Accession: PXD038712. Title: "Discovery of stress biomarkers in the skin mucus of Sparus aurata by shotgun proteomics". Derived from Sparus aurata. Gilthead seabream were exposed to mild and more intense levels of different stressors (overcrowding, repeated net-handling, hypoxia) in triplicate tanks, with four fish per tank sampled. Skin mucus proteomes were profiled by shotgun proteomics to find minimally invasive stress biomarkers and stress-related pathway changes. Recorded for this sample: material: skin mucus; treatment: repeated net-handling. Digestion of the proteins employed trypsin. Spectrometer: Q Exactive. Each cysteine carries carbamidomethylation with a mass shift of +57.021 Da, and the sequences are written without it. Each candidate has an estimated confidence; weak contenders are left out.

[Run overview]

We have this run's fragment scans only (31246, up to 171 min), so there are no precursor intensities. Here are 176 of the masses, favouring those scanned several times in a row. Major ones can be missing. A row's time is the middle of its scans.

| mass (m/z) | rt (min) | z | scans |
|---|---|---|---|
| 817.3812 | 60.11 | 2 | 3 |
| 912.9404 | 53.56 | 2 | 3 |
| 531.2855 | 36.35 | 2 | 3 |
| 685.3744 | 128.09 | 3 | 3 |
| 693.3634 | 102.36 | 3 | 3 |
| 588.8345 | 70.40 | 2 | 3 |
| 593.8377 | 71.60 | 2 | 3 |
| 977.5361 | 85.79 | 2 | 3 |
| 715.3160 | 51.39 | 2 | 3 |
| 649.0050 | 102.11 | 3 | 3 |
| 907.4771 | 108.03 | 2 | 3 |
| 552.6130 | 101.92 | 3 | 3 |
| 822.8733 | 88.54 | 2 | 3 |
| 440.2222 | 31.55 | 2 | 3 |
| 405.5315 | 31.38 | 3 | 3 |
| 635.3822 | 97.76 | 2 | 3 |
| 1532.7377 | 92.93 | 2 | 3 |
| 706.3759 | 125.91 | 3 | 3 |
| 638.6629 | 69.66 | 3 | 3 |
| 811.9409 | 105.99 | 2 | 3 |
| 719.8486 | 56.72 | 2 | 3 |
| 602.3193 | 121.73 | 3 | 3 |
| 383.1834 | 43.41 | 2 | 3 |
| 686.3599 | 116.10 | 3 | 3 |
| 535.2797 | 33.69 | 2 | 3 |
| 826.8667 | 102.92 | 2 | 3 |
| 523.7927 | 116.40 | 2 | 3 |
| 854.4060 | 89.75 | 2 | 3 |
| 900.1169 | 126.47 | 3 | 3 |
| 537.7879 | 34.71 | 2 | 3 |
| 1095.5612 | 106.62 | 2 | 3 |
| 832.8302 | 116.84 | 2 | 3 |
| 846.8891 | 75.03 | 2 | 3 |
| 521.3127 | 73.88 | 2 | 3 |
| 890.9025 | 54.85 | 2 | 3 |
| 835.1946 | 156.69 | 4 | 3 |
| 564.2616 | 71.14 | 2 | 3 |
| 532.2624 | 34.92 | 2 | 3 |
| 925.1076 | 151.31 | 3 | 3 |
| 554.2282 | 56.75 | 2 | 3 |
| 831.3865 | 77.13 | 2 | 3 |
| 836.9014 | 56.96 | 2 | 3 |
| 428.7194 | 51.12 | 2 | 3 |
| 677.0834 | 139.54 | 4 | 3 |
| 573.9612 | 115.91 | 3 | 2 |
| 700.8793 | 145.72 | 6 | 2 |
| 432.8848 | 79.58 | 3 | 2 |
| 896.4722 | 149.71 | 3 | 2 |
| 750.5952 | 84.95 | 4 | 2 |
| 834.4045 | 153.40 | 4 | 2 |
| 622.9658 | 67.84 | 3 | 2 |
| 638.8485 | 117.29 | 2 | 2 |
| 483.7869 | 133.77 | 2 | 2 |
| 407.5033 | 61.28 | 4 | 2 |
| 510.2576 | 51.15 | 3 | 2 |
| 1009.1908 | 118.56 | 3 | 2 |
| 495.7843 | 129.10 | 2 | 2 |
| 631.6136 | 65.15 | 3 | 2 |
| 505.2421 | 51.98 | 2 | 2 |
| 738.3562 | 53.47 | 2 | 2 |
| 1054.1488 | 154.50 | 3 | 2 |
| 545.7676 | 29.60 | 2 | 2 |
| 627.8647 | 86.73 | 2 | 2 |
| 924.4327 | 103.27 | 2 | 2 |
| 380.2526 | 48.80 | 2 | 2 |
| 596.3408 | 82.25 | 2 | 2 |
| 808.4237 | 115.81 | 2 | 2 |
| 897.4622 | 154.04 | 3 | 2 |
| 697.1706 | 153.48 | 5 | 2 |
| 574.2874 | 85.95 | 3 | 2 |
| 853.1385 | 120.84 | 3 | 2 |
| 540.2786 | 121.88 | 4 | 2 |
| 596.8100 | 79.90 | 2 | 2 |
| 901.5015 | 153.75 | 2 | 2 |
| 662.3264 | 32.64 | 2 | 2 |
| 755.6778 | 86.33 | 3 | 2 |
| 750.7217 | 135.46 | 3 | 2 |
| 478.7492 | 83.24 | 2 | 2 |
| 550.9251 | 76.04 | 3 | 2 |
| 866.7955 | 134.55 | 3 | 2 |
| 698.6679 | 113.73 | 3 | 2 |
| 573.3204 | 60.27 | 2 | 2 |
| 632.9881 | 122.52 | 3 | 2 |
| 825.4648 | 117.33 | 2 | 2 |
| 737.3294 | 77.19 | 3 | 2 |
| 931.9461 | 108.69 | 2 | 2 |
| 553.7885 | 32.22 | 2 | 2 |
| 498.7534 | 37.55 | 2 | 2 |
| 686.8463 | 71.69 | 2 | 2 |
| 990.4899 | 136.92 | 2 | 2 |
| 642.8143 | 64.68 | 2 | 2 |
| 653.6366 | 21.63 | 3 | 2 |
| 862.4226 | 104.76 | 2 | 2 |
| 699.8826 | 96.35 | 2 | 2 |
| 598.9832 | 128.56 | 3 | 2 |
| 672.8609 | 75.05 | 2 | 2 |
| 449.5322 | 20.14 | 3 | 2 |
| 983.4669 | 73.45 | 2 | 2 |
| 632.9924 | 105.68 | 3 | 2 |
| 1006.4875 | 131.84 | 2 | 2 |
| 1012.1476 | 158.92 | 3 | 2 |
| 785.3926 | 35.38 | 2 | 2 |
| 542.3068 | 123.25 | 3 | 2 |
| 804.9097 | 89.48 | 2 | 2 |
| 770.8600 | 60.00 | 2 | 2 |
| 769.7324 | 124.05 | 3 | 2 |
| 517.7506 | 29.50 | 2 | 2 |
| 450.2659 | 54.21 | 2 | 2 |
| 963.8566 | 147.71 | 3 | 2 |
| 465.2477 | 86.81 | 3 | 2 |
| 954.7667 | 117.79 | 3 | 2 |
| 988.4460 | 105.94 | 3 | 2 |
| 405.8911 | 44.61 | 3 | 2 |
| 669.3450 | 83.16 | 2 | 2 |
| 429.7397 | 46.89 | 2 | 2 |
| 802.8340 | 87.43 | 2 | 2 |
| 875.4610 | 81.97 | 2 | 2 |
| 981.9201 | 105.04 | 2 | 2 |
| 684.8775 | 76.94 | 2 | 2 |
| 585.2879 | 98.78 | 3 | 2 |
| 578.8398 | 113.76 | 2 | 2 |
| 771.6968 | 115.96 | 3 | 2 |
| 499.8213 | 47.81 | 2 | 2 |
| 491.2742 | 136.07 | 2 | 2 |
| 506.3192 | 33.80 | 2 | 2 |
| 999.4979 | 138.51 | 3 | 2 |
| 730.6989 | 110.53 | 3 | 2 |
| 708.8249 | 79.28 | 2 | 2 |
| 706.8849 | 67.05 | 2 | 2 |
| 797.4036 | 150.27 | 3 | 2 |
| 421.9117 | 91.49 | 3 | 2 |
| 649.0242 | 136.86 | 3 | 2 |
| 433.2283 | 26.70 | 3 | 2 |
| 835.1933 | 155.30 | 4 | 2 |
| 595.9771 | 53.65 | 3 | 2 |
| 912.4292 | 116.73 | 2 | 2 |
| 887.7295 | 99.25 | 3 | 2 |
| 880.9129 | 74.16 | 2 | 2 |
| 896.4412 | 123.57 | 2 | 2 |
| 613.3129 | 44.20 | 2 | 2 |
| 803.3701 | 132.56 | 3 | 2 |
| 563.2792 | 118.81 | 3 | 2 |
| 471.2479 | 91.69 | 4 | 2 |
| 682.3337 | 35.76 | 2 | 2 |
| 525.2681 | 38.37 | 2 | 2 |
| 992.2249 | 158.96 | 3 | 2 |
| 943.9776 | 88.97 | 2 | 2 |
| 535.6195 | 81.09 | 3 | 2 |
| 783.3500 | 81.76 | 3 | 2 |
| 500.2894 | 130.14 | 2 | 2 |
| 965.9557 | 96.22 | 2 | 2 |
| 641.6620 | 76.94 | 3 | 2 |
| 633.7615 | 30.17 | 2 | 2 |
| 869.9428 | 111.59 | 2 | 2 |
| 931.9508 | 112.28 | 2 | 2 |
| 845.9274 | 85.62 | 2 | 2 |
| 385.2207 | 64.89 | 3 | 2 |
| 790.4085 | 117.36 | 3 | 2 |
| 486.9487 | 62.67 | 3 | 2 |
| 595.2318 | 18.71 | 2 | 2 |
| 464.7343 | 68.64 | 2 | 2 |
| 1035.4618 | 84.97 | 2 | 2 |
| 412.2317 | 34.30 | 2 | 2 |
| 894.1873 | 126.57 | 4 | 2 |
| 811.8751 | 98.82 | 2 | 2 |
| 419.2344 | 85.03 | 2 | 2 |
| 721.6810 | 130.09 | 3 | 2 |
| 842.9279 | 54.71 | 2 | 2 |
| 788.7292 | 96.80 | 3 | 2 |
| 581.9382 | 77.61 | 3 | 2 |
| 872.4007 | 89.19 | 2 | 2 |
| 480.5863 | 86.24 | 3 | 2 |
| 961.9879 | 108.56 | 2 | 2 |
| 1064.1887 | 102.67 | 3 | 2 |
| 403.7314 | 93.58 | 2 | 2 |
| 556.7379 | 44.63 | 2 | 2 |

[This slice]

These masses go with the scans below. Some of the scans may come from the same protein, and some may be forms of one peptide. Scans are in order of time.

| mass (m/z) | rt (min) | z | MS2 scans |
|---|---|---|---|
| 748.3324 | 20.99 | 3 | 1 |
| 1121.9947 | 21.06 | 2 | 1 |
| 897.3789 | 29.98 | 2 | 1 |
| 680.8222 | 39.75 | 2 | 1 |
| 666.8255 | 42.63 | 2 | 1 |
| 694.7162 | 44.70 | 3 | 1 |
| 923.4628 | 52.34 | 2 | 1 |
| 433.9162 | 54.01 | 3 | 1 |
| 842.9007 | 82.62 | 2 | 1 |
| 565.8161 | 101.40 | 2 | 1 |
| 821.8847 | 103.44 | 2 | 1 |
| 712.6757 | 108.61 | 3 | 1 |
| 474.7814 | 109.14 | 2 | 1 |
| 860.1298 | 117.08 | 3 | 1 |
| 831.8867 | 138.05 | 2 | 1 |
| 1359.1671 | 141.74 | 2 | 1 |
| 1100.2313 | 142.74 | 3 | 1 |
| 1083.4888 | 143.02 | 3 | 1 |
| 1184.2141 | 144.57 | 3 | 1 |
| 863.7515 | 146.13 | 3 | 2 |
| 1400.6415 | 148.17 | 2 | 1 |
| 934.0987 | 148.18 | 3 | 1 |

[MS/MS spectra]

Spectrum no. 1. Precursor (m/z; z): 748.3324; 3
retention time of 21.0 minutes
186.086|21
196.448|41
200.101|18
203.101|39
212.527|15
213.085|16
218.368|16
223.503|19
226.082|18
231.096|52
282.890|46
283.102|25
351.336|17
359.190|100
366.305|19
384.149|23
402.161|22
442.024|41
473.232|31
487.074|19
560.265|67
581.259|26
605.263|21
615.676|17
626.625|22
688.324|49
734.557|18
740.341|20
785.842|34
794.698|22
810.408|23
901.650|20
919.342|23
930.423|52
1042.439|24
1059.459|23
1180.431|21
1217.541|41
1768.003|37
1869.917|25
Peak assignments: {"359.190": "y3", "473.232": "y4", "560.265": "y5", "688.324": "y6", "930.423": "y8", "1059.459": "y9", "1217.541": "y11", "231.096": "b2", "402.161": "b4", "1042.439": "y9-NH3", "213.085": "b2-H2O", "384.149": "b4-H2O", "581.259": "b6-NH3", "203.101": "a2", "186.086": "GQ internal"}
Proposed sequence: TENGPVNGQEGTENQQSNPDK (probable, 90%)
Protein: Heat shock protein 4a (HSPA4, A0A671TS23)

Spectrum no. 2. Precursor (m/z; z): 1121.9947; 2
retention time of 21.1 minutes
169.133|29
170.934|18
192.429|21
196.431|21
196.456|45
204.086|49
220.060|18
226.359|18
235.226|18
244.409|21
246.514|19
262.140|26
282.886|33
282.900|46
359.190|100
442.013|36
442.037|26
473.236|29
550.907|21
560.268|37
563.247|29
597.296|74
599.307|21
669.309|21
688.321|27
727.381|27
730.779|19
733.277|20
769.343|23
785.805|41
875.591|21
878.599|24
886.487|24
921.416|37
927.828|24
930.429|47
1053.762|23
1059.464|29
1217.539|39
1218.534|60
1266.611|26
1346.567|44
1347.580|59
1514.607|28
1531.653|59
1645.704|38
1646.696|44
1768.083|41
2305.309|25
Same neutral mass as scan 1, at another charge and at about the same time. The peaks in common include scan 1's y3, y4, y5, y6, y8, y9 and y11.
Peak assignments: {"262.140": "y2", "359.190": "y3", "473.236": "y4", "560.268": "y5", "688.321": "y6", "930.429": "y8", "1059.464": "y9", "1217.539": "y11", "1346.567": "y12", "1531.653": "y14", "1645.704": "y15", "921.416": "y17++", "769.343": "b8", "1347.580": "y12 isotope", "1646.696": "y15 isotope"}
Proposed sequence: TENGPVNGQEGTENQQSNPDK (confident, 99%)
Protein: Heat shock protein 4a (HSPA4, A0A671TS23)

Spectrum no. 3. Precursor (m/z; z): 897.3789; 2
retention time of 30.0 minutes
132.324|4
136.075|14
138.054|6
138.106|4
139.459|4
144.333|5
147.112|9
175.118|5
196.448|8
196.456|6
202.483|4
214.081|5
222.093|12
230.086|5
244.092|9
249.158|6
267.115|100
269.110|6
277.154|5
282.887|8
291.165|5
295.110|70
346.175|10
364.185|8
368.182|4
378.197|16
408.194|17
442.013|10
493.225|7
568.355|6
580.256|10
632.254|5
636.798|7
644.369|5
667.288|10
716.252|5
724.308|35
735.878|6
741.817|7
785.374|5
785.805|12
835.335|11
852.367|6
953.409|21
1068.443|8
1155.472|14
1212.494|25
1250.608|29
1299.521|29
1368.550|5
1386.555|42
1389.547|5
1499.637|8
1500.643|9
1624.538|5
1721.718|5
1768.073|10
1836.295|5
Peak assignments: {"147.112": "y1", "291.165": "y3", "378.197": "y4", "493.225": "y5", "580.256": "y6", "667.288": "y7", "724.308": "y8", "852.367": "y9", "953.409": "y10", "1068.443": "y11", "1155.472": "y12", "1212.494": "y13", "1299.521": "y14", "1386.555": "y15", "1499.637": "y16", "295.110": "b2", "408.194": "b3", "835.335": "y9-NH3", "1368.550": "y15-H2O", "741.817": "y16-NH3++", "267.115": "a2", "249.158": "YL-CO internal", "277.154": "YL internal", "346.175": "YLS-H2O internal", "364.185": "YLS internal", "136.075": "Imm-Y", "1500.643": "y16 isotope"}
Proposed sequence: MYLSSGSDTQGSSDSGSK (confident, 99%)
Protein: Transcription factor AP-2 gamma (activating enhancer binding protein 2 gamma) (TFAP2C, A0A671WPA9)

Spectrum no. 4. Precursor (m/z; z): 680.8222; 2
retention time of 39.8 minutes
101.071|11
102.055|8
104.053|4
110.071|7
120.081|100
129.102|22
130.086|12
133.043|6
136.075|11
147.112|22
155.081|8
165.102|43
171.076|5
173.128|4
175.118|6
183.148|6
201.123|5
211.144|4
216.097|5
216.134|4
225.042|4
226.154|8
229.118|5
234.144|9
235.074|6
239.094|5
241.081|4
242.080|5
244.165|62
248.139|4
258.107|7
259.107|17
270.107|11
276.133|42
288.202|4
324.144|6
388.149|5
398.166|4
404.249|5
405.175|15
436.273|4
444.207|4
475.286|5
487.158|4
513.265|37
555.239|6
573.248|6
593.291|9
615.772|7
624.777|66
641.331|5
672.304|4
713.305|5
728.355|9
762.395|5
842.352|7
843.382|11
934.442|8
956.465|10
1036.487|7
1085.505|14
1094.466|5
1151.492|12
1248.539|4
Peak assignments: {"147.112": "y1", "244.165": "y2", "513.265": "y5", "728.355": "y7", "843.382": "y8", "956.465": "y9", "1085.505": "y10", "276.133": "b2", "405.175": "b3", "129.102": "y1-H2O", "130.086": "y1-NH3", "226.154": "y2-H2O", "259.107": "b2-NH3", "388.149": "b3-NH3", "248.139": "a2", "672.304": "p-NH3++", "155.081": "PG internal", "201.123": "LD-CO internal", "216.097": "SQ internal", "229.118": "LD internal", "258.107": "QE internal", "270.107": "PGD internal", "398.166": "QPGD internal", "444.207": "LDSQ internal", "101.071": "Imm-Q", "102.055": "Imm-E", "120.081": "Imm-F"}
Proposed sequence: FQELDSQPGDPK (confident, 99%)
Protein: TBC1 domain family member 10A (TBC1D10A, A0A671UP66)
Probable co-eluting peptide: IPGCGDSEAAGLSK, charge 2, m/z 681.32; its peaks: b2 211.144, y2 234.144, y4 404.249, y5 475.286, y8 762.395, y10 934.442, y12 1151.492

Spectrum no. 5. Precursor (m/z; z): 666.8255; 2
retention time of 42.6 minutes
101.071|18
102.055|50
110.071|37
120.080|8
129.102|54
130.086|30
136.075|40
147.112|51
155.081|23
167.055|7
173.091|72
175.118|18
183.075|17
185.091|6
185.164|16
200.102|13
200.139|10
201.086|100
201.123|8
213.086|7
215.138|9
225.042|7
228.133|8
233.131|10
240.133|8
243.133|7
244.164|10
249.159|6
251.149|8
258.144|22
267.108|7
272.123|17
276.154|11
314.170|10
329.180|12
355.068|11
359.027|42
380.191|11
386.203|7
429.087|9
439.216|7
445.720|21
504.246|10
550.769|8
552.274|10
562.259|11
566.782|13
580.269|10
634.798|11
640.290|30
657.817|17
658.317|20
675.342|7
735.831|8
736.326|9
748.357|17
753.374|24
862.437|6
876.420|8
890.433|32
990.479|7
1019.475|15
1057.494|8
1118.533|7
Peak assignments: {"147.112": "y1", "276.154": "y2", "439.216": "y3", "640.290": "y5", "753.374": "y6", "890.433": "y7", "445.720": "y7++", "1019.475": "y8", "566.782": "y9++", "201.086": "b2", "314.170": "b3", "580.269": "b5", "1057.494": "b9", "129.102": "y1-H2O", "130.086": "y1-NH3", "258.144": "y2-H2O", "183.075": "b2-H2O", "562.259": "b5-H2O", "675.342": "b6-H2O", "876.420": "b8-H2O", "102.055": "a1", "173.091": "a2", "552.274": "a5", "657.817": "p-H2O++", "201.123": "LS internal", "215.138": "LE-CO internal", "243.133": "LE internal", "251.149": "HL internal", "267.108": "EH internal", "380.191": "LEH internal", "110.071": "Imm-H", "136.075": "Imm-Y", "658.317": "p-H2O++ isotope"}
Proposed sequence: EALEHLSNYEK (confident, 99%)
Protein: N-alpha-acetyltransferase 15, NatA auxiliary subunit (NAA15, A0A671YSV6)

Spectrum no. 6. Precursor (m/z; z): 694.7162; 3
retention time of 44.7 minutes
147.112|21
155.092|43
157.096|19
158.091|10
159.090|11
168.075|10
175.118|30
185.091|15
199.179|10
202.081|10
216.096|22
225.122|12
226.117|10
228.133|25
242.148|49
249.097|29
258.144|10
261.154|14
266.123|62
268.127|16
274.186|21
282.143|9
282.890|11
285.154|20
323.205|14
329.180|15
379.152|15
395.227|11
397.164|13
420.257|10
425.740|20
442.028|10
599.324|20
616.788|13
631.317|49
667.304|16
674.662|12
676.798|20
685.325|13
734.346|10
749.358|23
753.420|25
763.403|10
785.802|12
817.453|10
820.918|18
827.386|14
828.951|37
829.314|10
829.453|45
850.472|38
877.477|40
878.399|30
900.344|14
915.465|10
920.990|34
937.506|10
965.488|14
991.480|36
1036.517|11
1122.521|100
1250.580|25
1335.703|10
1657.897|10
Peak assignments: {"147.112": "y1", "261.154": "y2", "753.420": "y7", "850.472": "y8", "425.740": "y8++", "937.506": "y9", "828.951": "y16++", "877.477": "y17++", "920.990": "y18++", "242.148": "b2", "329.180": "b3", "225.122": "b2-NH3", "282.143": "SPP internal", "323.205": "PPK internal", "420.257": "PPPK internal", "829.453": "y16++ isotope"}
Proposed sequence: IQSPPPKPNVSSPPPNLANK (probable, 90%)
Protein: Splicing factor proline/glutamine-rich (sfpq, A0A671YVS8)

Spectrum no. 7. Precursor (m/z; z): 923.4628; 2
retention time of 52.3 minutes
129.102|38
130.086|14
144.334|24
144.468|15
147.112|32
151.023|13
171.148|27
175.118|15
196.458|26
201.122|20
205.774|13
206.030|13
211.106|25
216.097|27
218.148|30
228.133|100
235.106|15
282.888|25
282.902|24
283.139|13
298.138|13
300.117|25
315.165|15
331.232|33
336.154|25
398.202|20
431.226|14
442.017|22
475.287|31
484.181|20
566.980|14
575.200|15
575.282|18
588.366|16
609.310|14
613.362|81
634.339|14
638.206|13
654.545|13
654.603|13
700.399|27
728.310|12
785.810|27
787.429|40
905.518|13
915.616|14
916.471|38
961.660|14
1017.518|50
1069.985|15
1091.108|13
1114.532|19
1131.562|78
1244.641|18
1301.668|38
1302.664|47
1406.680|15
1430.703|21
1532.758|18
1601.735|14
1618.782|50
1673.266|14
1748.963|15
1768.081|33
Peak assignments: {"147.112": "y1", "218.148": "y2", "331.232": "y3", "613.362": "y6", "700.399": "y7", "787.429": "y8", "916.471": "y9", "1017.518": "y10", "1131.562": "y11", "1244.641": "y12", "1301.668": "y13", "1430.703": "y14", "1618.782": "y16", "228.133": "b2", "315.165": "b3", "129.102": "y1-H2O", "130.086": "y1-NH3", "201.122": "y2-NH3", "1114.532": "y11-NH3", "211.106": "b2-NH3", "298.138": "b3-NH3", "398.202": "b4-H2O", "216.097": "QS internal", "283.139": "PAN internal", "1302.664": "y13 isotope"}
Proposed sequence: VQSTEGLNTESSPANLAK (confident, 99%)
Protein: Neurochondrin (NCDN, A0A671V1A3)

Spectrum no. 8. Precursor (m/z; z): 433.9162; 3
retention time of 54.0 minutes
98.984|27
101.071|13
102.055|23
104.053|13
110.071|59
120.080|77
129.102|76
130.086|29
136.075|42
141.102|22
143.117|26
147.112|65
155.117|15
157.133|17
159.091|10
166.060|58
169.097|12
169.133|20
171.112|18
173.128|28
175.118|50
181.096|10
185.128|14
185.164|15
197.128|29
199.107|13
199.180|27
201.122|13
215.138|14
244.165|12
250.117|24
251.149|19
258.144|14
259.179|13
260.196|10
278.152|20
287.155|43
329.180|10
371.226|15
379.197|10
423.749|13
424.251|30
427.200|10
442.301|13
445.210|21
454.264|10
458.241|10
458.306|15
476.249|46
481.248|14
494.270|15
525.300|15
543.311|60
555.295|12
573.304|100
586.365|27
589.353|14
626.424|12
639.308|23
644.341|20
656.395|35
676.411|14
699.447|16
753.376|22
Peak assignments: {"147.112": "y1", "278.152": "y2", "379.197": "y3", "476.249": "y4", "573.304": "y5", "287.155": "y5++", "644.341": "y6", "258.144": "b2", "371.226": "b3", "543.311": "b5", "656.395": "b6", "129.102": "y1-H2O", "130.086": "y1-NH3", "181.096": "y3-H2O++", "458.241": "y4-H2O", "555.295": "y5-H2O", "454.264": "b4-H2O", "525.300": "b5-H2O", "427.200": "PPTM internal", "102.055": "Imm-E", "104.053": "Imm-M"}
Proposed sequence: KEITALAPPTMK (confident, 99%)
Protein: Actin, non-muscle 6.2 (LOC115581364, A0A671UDE5)

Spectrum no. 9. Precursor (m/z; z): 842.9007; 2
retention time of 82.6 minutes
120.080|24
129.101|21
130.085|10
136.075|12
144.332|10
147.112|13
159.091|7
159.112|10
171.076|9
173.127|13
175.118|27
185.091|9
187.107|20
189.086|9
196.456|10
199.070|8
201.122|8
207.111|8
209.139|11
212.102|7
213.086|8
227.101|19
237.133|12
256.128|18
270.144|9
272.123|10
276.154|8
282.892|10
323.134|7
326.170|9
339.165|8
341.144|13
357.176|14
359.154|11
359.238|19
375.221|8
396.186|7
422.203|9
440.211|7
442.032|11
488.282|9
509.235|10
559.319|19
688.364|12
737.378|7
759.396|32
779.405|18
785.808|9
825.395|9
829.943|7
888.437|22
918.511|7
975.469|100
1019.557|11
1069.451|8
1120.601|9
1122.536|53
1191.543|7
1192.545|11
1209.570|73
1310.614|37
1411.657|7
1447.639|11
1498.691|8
Peak assignments: {"175.118": "y1", "359.238": "y3", "488.282": "y4", "559.319": "y5", "688.364": "y6", "759.396": "y7", "888.437": "y8", "975.469": "y9", "1122.536": "y10", "1209.570": "y11", "1310.614": "y12", "1411.657": "y13", "1498.691": "y14", "187.107": "b2", "1192.545": "y11-NH3", "256.128": "b3-H2O", "357.176": "b4-H2O", "159.112": "a2", "171.076": "ST-H2O internal", "189.086": "ST internal", "272.123": "AEA internal", "120.080": "Imm-F"}
Proposed sequence: VSSTTSFSEAEAEALR (probable, 90%)
Protein: tRNA (guanine(37)-N1)-methyltransferase (TRMT5, A0A671WLF5)

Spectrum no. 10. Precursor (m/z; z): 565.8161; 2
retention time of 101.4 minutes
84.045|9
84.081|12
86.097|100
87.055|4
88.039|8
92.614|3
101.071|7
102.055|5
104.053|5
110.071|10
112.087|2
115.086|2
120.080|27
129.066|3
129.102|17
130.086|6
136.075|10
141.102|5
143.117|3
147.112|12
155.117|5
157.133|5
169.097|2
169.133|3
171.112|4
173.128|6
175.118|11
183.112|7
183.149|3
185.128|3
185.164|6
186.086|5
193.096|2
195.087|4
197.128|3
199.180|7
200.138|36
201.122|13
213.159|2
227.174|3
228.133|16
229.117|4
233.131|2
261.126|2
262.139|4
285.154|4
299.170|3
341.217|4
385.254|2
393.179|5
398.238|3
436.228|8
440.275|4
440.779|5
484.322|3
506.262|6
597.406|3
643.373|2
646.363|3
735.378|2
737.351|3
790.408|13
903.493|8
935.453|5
Peak assignments: {"147.112": "y1", "262.139": "y2", "393.179": "y3", "506.262": "y4", "790.408": "y7", "903.493": "y8", "228.133": "b2", "341.217": "b3", "398.238": "b4", "129.102": "y1-H2O", "130.086": "y1-NH3", "87.055": "a1", "200.138": "a2", "143.117": "IG-CO internal", "171.112": "IG internal", "185.164": "VI-CO internal", "186.086": "GQ internal", "199.180": "LI-CO internal", "213.159": "VI internal", "227.174": "LI internal", "285.154": "GQV internal", "299.170": "IGQ internal", "84.045": "Imm-Q-NH3", "84.081": "Imm-K-NH3", "86.097": "Imm-L/I", "88.039": "Imm-D", "101.071": "Imm-Q", "104.053": "Imm-M"}
Proposed sequence: NLIGQVIMDK (confident, 99%)
Protein: tRNA (guanine(37)-N1)-methyltransferase (TRMT5, A0A671WLF5)

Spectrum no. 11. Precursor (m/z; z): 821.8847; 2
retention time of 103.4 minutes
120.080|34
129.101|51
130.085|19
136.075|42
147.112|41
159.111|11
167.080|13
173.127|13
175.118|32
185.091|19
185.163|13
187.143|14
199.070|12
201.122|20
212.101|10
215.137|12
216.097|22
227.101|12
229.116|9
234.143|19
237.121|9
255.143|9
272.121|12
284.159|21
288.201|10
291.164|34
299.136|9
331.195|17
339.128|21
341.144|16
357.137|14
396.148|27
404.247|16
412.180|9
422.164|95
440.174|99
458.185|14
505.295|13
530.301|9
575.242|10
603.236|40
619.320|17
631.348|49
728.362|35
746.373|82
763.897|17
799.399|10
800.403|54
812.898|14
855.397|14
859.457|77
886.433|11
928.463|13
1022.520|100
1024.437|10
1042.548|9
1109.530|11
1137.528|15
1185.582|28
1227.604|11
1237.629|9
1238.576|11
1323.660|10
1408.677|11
Peak assignments: {"175.118": "y1", "288.201": "y2", "530.301": "y4", "631.348": "y5", "746.373": "y6", "859.457": "y7", "1022.520": "y8", "1185.582": "y9", "199.070": "b2", "357.137": "b4", "458.185": "b5", "728.362": "y6-H2O", "339.128": "b4-H2O", "440.174": "b5-H2O", "603.236": "b6-H2O", "201.122": "ID-CO internal", "216.097": "TN internal", "229.116": "ID internal", "136.075": "Imm-Y"}
Proposed sequence: (pyro)-QSGTTYYIDTNQLR (probable, 90%)
Protein: Actin-like protein 6A (ACTL6A, A0A671Z003)

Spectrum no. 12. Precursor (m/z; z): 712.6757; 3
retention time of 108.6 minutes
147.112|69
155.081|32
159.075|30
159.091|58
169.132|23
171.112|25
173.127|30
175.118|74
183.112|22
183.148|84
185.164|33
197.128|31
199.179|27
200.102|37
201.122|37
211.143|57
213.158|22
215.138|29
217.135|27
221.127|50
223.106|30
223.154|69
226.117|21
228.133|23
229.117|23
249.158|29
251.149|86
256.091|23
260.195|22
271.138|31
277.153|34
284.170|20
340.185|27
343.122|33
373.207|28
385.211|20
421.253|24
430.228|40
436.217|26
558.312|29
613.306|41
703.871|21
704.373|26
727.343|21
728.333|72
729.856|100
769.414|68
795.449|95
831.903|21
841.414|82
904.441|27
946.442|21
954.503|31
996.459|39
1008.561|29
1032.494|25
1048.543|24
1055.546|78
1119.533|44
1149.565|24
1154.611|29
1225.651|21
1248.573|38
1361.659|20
Peak assignments: {"175.118": "y1", "421.253": "y3", "558.312": "y4", "904.441": "y7", "1032.494": "y8", "1119.533": "y9", "1248.573": "y10", "1361.659": "y11", "729.856": "y12++", "831.903": "y14++", "159.075": "b2", "256.091": "b3-H2O", "343.122": "b4-H2O", "340.185": "PLE internal"}
Proposed sequence: ASDSIGFPLESQCSVHFVR (confident, 99%)
Protein: tRNA (guanine(37)-N1)-methyltransferase (TRMT5, A0A671WLF5)

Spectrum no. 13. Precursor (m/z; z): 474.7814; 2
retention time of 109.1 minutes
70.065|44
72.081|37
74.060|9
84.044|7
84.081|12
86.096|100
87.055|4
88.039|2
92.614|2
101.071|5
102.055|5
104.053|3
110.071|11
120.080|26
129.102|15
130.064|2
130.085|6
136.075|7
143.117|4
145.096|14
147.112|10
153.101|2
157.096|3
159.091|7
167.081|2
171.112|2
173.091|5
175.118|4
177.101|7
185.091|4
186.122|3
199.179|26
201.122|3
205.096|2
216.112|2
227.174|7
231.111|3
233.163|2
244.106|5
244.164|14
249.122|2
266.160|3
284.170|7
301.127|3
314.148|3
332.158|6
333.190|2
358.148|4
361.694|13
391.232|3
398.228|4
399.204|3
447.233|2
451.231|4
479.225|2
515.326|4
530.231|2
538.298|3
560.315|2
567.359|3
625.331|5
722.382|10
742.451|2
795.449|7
Peak assignments: {"147.112": "y1", "244.164": "y2", "391.232": "y3", "538.298": "y4", "625.331": "y5", "722.382": "y6", "361.694": "y6++", "227.174": "b2", "129.102": "y1-H2O", "130.085": "y1-NH3", "199.179": "a2", "157.096": "PS-CO internal", "167.081": "PS-H2O internal", "185.091": "PS internal", "314.148": "PSF-H2O internal", "332.158": "PSF internal", "479.225": "PSFF internal", "70.065": "Imm-P", "84.081": "Imm-K-NH3", "86.096": "Imm-L/I", "120.080": "Imm-F"}
Proposed sequence: LLPSFFPK (confident, 99%)
Protein: 5-oxoprolinase, ATP-hydrolysing (OPLAH, A0A671WEW8)

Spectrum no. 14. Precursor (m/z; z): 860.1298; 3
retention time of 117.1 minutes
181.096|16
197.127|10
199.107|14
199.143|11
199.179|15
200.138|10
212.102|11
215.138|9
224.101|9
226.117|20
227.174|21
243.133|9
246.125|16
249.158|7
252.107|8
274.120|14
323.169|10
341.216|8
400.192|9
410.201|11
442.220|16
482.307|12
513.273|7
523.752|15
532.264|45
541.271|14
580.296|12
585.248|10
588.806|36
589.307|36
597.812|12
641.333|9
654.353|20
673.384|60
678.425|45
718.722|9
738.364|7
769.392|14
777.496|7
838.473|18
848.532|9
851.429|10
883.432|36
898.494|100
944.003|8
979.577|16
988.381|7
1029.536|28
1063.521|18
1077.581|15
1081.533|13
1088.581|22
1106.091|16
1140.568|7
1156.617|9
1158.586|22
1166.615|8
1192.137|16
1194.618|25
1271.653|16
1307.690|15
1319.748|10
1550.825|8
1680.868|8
Peak assignments: {"673.384": "y6", "898.494": "y8", "1029.536": "y9", "1158.586": "y10", "1271.653": "y11", "400.192": "b3", "513.273": "b4", "641.333": "b5", "769.392": "b6", "883.432": "b7", "442.220": "b7++", "1081.533": "b9", "541.271": "b9++", "1194.618": "b10", "597.812": "b10++", "1307.690": "b11", "654.353": "b11++", "1680.868": "b14", "1140.568": "y10-H2O", "1063.521": "b9-H2O", "532.264": "b9-H2O++", "588.806": "b10-H2O++", "1166.615": "a10", "181.096": "PT-H2O internal", "197.127": "TI-H2O internal", "199.107": "PT internal", "199.179": "IL-CO internal", "212.102": "NP internal", "215.138": "TI internal", "226.117": "PQ internal", "227.174": "IL internal", "243.133": "LE internal", "323.169": "PQP internal", "589.307": "b10-H2O++ isotope"}
Proposed sequence: RQDLQQNPTILLEMPQPTSQLK (confident, 99%)
Protein: TBC1 domain family member 10A (TBC1D10A, A0A671UP66)

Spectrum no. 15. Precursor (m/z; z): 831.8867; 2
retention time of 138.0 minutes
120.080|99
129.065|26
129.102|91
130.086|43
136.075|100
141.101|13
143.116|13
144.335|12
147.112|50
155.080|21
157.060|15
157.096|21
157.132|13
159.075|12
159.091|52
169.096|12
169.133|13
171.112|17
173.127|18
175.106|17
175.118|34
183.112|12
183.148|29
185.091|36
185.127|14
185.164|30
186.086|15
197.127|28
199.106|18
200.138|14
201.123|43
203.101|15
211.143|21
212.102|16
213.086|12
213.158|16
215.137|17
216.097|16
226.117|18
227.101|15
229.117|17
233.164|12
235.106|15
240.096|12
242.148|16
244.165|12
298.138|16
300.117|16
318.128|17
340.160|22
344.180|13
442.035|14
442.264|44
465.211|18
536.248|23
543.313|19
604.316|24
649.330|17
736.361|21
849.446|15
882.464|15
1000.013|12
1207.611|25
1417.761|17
Peak assignments: {"147.112": "y1", "465.211": "y4", "536.248": "y5", "649.330": "y6", "736.361": "y7", "849.446": "y8", "203.101": "b2", "318.128": "b3", "129.102": "y1-H2O", "130.086": "y1-NH3", "185.091": "b2-H2O", "300.117": "b3-H2O", "175.106": "a2", "242.148": "IAG internal", "120.080": "Imm-F"}
Proposed sequence: TTDFSDFLSIAGCTK (confident, 99%)
Protein: Cysteine and histidine-rich domain-containing protein 1 (CHORDC1, A0A671VPM1)

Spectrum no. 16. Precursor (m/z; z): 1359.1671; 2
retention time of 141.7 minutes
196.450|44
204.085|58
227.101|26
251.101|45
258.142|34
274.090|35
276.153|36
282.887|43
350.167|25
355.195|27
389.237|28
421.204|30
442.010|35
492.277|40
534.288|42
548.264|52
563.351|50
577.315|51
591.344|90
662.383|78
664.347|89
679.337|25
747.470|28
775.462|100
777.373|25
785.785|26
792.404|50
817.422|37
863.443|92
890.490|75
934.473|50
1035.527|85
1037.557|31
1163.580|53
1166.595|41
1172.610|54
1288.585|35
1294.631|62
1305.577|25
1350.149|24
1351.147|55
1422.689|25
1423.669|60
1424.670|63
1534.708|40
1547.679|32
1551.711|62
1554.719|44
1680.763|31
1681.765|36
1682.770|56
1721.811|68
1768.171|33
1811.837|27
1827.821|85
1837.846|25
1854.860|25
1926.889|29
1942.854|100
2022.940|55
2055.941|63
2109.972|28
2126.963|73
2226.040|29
Peak assignments: {"276.153": "y2", "389.237": "y3", "577.315": "y5", "664.347": "y6", "792.404": "y7", "863.443": "y8", "934.473": "y9", "1035.527": "y10", "1163.580": "y11", "1294.631": "y12", "1423.669": "y13", "1551.711": "y14", "1680.763": "y15", "1827.821": "y16", "1942.854": "y17", "2055.941": "y18", "2126.963": "y19", "2226.040": "y20", "492.277": "b4", "591.344": "b5", "662.383": "b6", "775.462": "b7", "890.490": "b8", "1037.557": "b9", "1166.595": "b10", "1554.719": "b13", "1854.860": "b16", "258.142": "y2-H2O", "1534.708": "y14-NH3", "2109.972": "y19-NH3", "1837.846": "b16-NH3", "563.351": "a5", "747.470": "a7", "1350.149": "p-H2O++", "251.101": "SY internal", "350.167": "SYV internal", "421.204": "SYVA internal", "1424.670": "y13 isotope", "1681.765": "y15 isotope", "1682.770": "y15 2nd isotope"}
Proposed sequence: KLSYVALDFEQEMQTAAQSSTLEK (confident, 99%)
Protein: Actin, non-muscle 6.2 (LOC115581364, A0A671UDE5)

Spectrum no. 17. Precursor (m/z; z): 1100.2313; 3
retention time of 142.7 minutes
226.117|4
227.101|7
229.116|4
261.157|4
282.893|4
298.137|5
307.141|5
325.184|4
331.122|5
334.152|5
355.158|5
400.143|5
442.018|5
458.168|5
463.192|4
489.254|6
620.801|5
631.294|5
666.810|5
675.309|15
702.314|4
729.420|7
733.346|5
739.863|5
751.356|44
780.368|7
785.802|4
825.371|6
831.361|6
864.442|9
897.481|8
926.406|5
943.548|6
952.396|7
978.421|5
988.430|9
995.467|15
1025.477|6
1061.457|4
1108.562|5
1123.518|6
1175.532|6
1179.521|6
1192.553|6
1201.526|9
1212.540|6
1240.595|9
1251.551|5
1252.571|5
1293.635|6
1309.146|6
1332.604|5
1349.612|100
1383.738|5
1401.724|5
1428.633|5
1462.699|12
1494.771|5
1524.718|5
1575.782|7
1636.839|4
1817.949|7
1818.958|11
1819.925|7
Peak assignments: none
Proposed sequence: no confident match

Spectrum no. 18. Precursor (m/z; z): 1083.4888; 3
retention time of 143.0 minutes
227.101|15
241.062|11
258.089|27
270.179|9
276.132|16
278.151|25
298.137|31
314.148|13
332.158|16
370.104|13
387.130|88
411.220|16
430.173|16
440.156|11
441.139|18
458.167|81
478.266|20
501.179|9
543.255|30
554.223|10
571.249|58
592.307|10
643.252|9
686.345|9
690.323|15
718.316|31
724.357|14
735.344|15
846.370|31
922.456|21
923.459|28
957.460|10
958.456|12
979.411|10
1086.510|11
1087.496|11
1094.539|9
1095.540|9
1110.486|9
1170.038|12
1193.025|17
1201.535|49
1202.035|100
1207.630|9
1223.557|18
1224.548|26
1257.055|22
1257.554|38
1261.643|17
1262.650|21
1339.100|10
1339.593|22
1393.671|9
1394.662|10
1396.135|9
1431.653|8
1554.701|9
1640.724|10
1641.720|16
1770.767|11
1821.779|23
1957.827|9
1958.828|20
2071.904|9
Peak assignments: {"278.151": "y2", "478.266": "y4", "592.307": "y5", "957.460": "y8", "1086.510": "y9", "1223.557": "y10", "1393.671": "y12", "1640.724": "y14", "1957.827": "y17", "979.411": "y17++", "1201.535": "y21++", "1339.100": "y23++", "258.089": "b2", "387.130": "b3", "458.167": "b4", "571.249": "b5", "718.316": "b6", "846.370": "b7", "1193.025": "y21-NH3++", "1257.055": "y22-NH3++", "440.156": "b4-H2O", "430.173": "a4", "543.255": "a5", "690.323": "a6", "227.101": "PE internal", "276.132": "FQ internal", "298.137": "PEA internal", "314.148": "PSF-H2O internal", "332.158": "PSF internal", "411.220": "PEAL internal", "686.345": "PEALFQ internal", "958.456": "y8 isotope", "1202.035": "y21++ isotope", "1257.554": "y22-NH3++ isotope", "1339.593": "y23++ isotope", "1394.662": "y12 isotope", "1641.720": "y14 isotope", "1958.828": "y17 isotope"}
Proposed sequence: CPEALFQPSFLGMESCGIHETTYNSIMK with an M+1 precursor (possible, 55%); alternatively CPEALFQ(deam)PSFLGMESCGIHETTYNSIMK (unlikely, 5%); alternatively CPEALFQPSFLGMESCGIHETTYN(deam)SIMK (unlikely, 5%)
Protein: a variant or close relative of Actin, non-muscle 6.2 (LOC115581364, A0A671UDE5), if the peptide is right

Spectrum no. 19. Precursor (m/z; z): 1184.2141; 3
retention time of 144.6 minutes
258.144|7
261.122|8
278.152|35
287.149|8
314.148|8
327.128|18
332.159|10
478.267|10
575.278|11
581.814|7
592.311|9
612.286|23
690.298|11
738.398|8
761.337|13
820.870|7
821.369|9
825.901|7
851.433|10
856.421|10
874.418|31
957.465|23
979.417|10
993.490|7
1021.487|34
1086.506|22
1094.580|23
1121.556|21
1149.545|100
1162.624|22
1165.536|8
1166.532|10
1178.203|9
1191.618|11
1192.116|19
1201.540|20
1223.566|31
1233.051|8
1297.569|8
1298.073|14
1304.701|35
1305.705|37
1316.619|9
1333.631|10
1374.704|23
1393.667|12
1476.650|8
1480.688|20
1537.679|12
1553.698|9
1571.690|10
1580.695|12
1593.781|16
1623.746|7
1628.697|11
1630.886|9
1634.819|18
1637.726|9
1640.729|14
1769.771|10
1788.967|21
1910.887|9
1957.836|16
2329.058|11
Peak assignments: {"278.152": "y2", "478.267": "y4", "592.311": "y5", "856.421": "y7", "957.465": "y8", "1086.506": "y9", "1223.566": "y10", "612.286": "y10++", "1393.667": "y12", "1553.698": "y13", "1640.729": "y14", "820.870": "y14++", "1769.771": "y15", "1957.836": "y17", "979.417": "y17++", "1201.540": "y21++", "690.298": "b5", "761.337": "b6", "874.418": "b7", "1021.487": "b8", "1149.545": "b9", "575.278": "b9++", "1333.631": "b11", "1480.688": "b12", "1593.781": "b13", "825.901": "b14++", "1910.887": "b16", "1233.051": "b21++", "1297.569": "b22++", "1580.695": "b27++", "261.122": "y2-NH3", "287.149": "b2-NH3", "1571.690": "b27-H2O++", "993.490": "a8", "1121.556": "a9", "1178.203": "p-H2O+++", "314.148": "PSF-H2O internal", "332.159": "PSF internal", "821.369": "y14++ isotope", "1298.073": "b22++ isotope"}
Proposed sequence: FRCPEALFQPSFLGMESCGIHETTYNSIMK (confident, 99%)
Protein: a variant or close relative of Actin, non-muscle 6.2 (LOC115581364, A0A671UDE5)

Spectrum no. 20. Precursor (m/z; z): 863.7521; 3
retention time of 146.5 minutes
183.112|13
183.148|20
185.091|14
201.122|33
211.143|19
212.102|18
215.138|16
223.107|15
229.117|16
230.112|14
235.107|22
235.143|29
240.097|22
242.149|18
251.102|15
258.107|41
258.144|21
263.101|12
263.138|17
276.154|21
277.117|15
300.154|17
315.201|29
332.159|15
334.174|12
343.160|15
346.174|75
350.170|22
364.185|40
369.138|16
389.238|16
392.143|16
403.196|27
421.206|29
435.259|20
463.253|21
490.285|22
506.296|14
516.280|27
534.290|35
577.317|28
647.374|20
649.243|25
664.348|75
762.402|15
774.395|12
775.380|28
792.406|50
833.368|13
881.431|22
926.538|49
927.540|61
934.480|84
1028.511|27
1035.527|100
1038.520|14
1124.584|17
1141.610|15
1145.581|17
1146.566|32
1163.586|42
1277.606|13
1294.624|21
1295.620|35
Compared with scan 16, the neutral mass is about 128.09 Da lighter. The peaks in common include scan 16's y3, y5, y6, y7, y9, y10, y11 and y12. Shifted by that mass: that scan's b4 to 364.185 (b3 here), b5 to 463.253 (b4 here), b6 to 534.290 (b5 here), b7 to 647.374 (b6 here), b8 to 762.402 (b7 here).
Peak assignments: {"276.154": "y2", "389.238": "y3", "490.285": "y4", "577.317": "y5", "664.348": "y6", "792.406": "y7", "934.480": "y9", "1035.527": "y10", "1163.586": "y11", "1294.624": "y12", "201.122": "b2", "364.185": "b3", "463.253": "b4", "534.290": "b5", "647.374": "b6", "762.402": "b7", "1295.620": "b11", "258.144": "y2-H2O", "774.395": "y7-H2O", "775.380": "y7-NH3", "1145.581": "y11-H2O", "1146.566": "y11-NH3", "183.112": "b2-H2O", "346.174": "b3-H2O", "516.280": "b5-H2O", "1277.606": "b11-H2O", "435.259": "a4", "506.296": "a5", "212.102": "QT-H2O internal", "215.138": "TL internal", "223.107": "SY-CO internal", "229.117": "LD internal", "230.112": "QT internal", "235.107": "DF-CO internal", "235.143": "YV-CO internal", "240.097": "EQ-H2O internal", "251.102": "SY internal", "258.107": "EQ internal", "263.101": "DF internal", "263.138": "YV internal", "277.117": "FE internal", "300.154": "ALD internal", "332.159": "SYV-H2O internal", "334.174": "YVA internal", "350.170": "SYV internal", "392.143": "DFE internal", "421.206": "SYVA internal"}
Proposed sequence: LSYVALDFEQEMQTAAQSSTLEK (confident, 99%)
Protein: Actin, non-muscle 6.2 (LOC115581364, A0A671UDE5)

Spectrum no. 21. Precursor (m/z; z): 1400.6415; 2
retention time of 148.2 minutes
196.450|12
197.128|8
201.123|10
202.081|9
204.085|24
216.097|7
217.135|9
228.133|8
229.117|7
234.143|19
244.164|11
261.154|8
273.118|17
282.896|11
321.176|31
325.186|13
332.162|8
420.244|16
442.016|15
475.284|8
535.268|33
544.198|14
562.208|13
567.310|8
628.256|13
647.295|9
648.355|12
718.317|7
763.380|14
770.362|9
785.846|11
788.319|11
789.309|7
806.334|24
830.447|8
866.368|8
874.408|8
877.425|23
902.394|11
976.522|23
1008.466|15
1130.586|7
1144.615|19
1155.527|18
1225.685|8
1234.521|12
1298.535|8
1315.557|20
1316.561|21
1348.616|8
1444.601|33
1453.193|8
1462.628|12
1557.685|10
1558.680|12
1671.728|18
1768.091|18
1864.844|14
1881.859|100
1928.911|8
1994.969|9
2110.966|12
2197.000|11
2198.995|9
Peak assignments: {"234.143": "y2", "321.176": "y3", "420.244": "y4", "535.268": "y5", "648.355": "y6", "763.380": "y7", "877.425": "y8", "1008.466": "y9", "1155.527": "y10", "1315.557": "y11", "1444.601": "y12", "1557.685": "y13", "1671.728": "y14", "1881.859": "y16", "1994.969": "y17", "2197.000": "y19", "332.162": "b3", "806.334": "b8", "1298.535": "y11-NH3", "1864.844": "y16-NH3", "788.319": "b8-H2O", "789.309": "b8-NH3", "902.394": "b9-NH3", "217.135": "a2", "201.123": "DL-CO internal", "202.081": "NS internal", "228.133": "LN internal", "229.117": "DL internal", "273.118": "SAN internal", "325.186": "PLN internal", "567.310": "PLNIE internal", "1316.561": "y11 isotope", "1558.680": "y13 isotope"}
Proposed sequence: LMSANSSDLPLNIECFMNDIDVSSK (confident, 99%)
Protein: Heat shock protein 4a (HSPA4, A0A671TS23)

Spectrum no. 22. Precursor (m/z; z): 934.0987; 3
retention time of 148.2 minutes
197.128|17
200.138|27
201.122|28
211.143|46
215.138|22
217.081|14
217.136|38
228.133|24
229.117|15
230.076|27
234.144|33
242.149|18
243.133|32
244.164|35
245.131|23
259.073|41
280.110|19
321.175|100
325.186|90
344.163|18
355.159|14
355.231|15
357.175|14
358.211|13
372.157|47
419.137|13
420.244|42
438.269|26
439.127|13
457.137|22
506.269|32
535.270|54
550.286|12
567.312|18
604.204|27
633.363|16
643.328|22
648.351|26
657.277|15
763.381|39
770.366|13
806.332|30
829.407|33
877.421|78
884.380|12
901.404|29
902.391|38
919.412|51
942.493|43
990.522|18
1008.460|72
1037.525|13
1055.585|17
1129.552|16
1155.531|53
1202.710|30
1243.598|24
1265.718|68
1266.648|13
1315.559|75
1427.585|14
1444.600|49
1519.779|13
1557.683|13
Same neutral mass as scan 21, in a different charge state and at about the same time. Recurring here: scan 21's y6, y7, y8, y9, y10, y11, y12 and y13.
Peak assignments: {"234.144": "y2", "321.175": "y3", "420.244": "y4", "535.270": "y5", "648.351": "y6", "763.381": "y7", "877.421": "y8", "1008.460": "y9", "1155.531": "y10", "1315.559": "y11", "1444.600": "y12", "1557.683": "y13", "245.131": "b2", "806.332": "b8", "919.412": "b9", "1129.552": "b11", "1243.598": "b12", "1427.585": "y12-NH3", "901.404": "b9-H2O", "902.391": "b9-NH3", "217.136": "a2", "200.138": "LN-CO internal", "201.122": "DL-CO internal", "211.143": "LP internal", "215.138": "IE-CO internal", "228.133": "LN internal", "229.117": "DL internal", "230.076": "ND internal", "243.133": "IE internal", "325.186": "PLN internal", "357.175": "NIE internal", "438.269": "LPLN internal", "567.312": "PLNIE internal"}
Proposed sequence: LMSANSSDLPLNIECFMNDIDVSSK (confident, 99%)
Protein: Heat shock protein 4a (HSPA4, A0A671TS23)

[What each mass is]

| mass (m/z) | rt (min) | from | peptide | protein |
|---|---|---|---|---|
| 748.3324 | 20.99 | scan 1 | TENGPVNGQEGTENQQSNPDK | HSPA4 |
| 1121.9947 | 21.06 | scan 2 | TENGPVNGQEGTENQQSNPDK | HSPA4 |
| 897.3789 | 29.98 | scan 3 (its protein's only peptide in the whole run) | MYLSSGSDTQGSSDSGSK | TFAP2C (rests on one peptide) |
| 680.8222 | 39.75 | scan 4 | FQELDSQPGDPK | TBC1D10A |
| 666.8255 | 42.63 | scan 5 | EALEHLSNYEK | NAA15 |
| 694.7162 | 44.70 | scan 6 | IQSPPPKPNVSSPPPNLANK | sfpq |
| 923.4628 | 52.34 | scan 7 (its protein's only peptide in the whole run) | VQSTEGLNTESSPANLAK | NCDN (rests on one peptide) |
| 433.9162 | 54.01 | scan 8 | KEITALAPPTMK | Actin, non-muscle 6.2 (A0A671UDE5) |
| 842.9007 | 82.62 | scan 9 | VSSTTSFSEAEAEALR | TRMT5 |
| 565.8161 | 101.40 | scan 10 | NLIGQVIMDK | TRMT5 |
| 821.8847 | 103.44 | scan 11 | (pyro)-QSGTTYYIDTNQLR | ACTL6A |
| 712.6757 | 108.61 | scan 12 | ASDSIGFPLESQCSVHFVR | TRMT5 |
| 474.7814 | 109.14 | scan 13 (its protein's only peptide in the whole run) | LLPSFFPK | OPLAH (rests on one peptide) |
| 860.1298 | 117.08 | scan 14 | RQDLQQNPTILLEMPQPTSQLK | TBC1D10A |
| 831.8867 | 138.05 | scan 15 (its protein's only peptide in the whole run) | TTDFSDFLSIAGCTK | CHORDC1 (rests on one peptide) |
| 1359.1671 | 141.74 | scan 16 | KLSYVALDFEQEMQTAAQSSTLEK | Actin, non-muscle 6.2 (A0A671UDE5) |
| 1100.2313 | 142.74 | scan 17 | not assigned | - |
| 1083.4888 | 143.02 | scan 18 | CPEALFQPSFLGMESCGIHETTYNSIMK with an M+1 precursor (uncertain) | a variant or close relative of Actin, non-muscle 6.2 (A0A671UDE5), if the peptide is right |
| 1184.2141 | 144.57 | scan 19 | FRCPEALFQPSFLGMESCGIHETTYNSIMK | a variant or close relative of Actin, non-muscle 6.2 (A0A671UDE5) |
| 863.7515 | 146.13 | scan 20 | LSYVALDFEQEMQTAAQSSTLEK | Actin, non-muscle 6.2 (A0A671UDE5) |
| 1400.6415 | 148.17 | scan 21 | LMSANSSDLPLNIECFMNDIDVSSK | HSPA4 |
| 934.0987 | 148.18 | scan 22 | LMSANSSDLPLNIECFMNDIDVSSK | HSPA4 |

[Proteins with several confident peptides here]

- Scans 1, 2, 21 and 22: 2 peptides of Heat shock protein 4a (HSPA4, A0A671TS23). These scans cover residues 276-300 and 796-816 of its 837 residues.
- Scans 4 and 14: 2 peptides of TBC1 domain family member 10A (TBC1D10A, A0A671UP66). These scans cover residues 129-140 and 392-413 of its 516 residues.
- Scans 8, 16, 19 and 20: 4 peptides of Actin, non-muscle 6.2 (LOC115581364, A0A671UDE5) or of its close relatives. Scan 18 may belong here too.
- Scans 9, 10 and 12: 3 peptides of tRNA (guanine(37)-N1)-methyltransferase (TRMT5, A0A671WLF5). These scans cover residues 137-152, 212-221 and 423-441 of its 485 residues.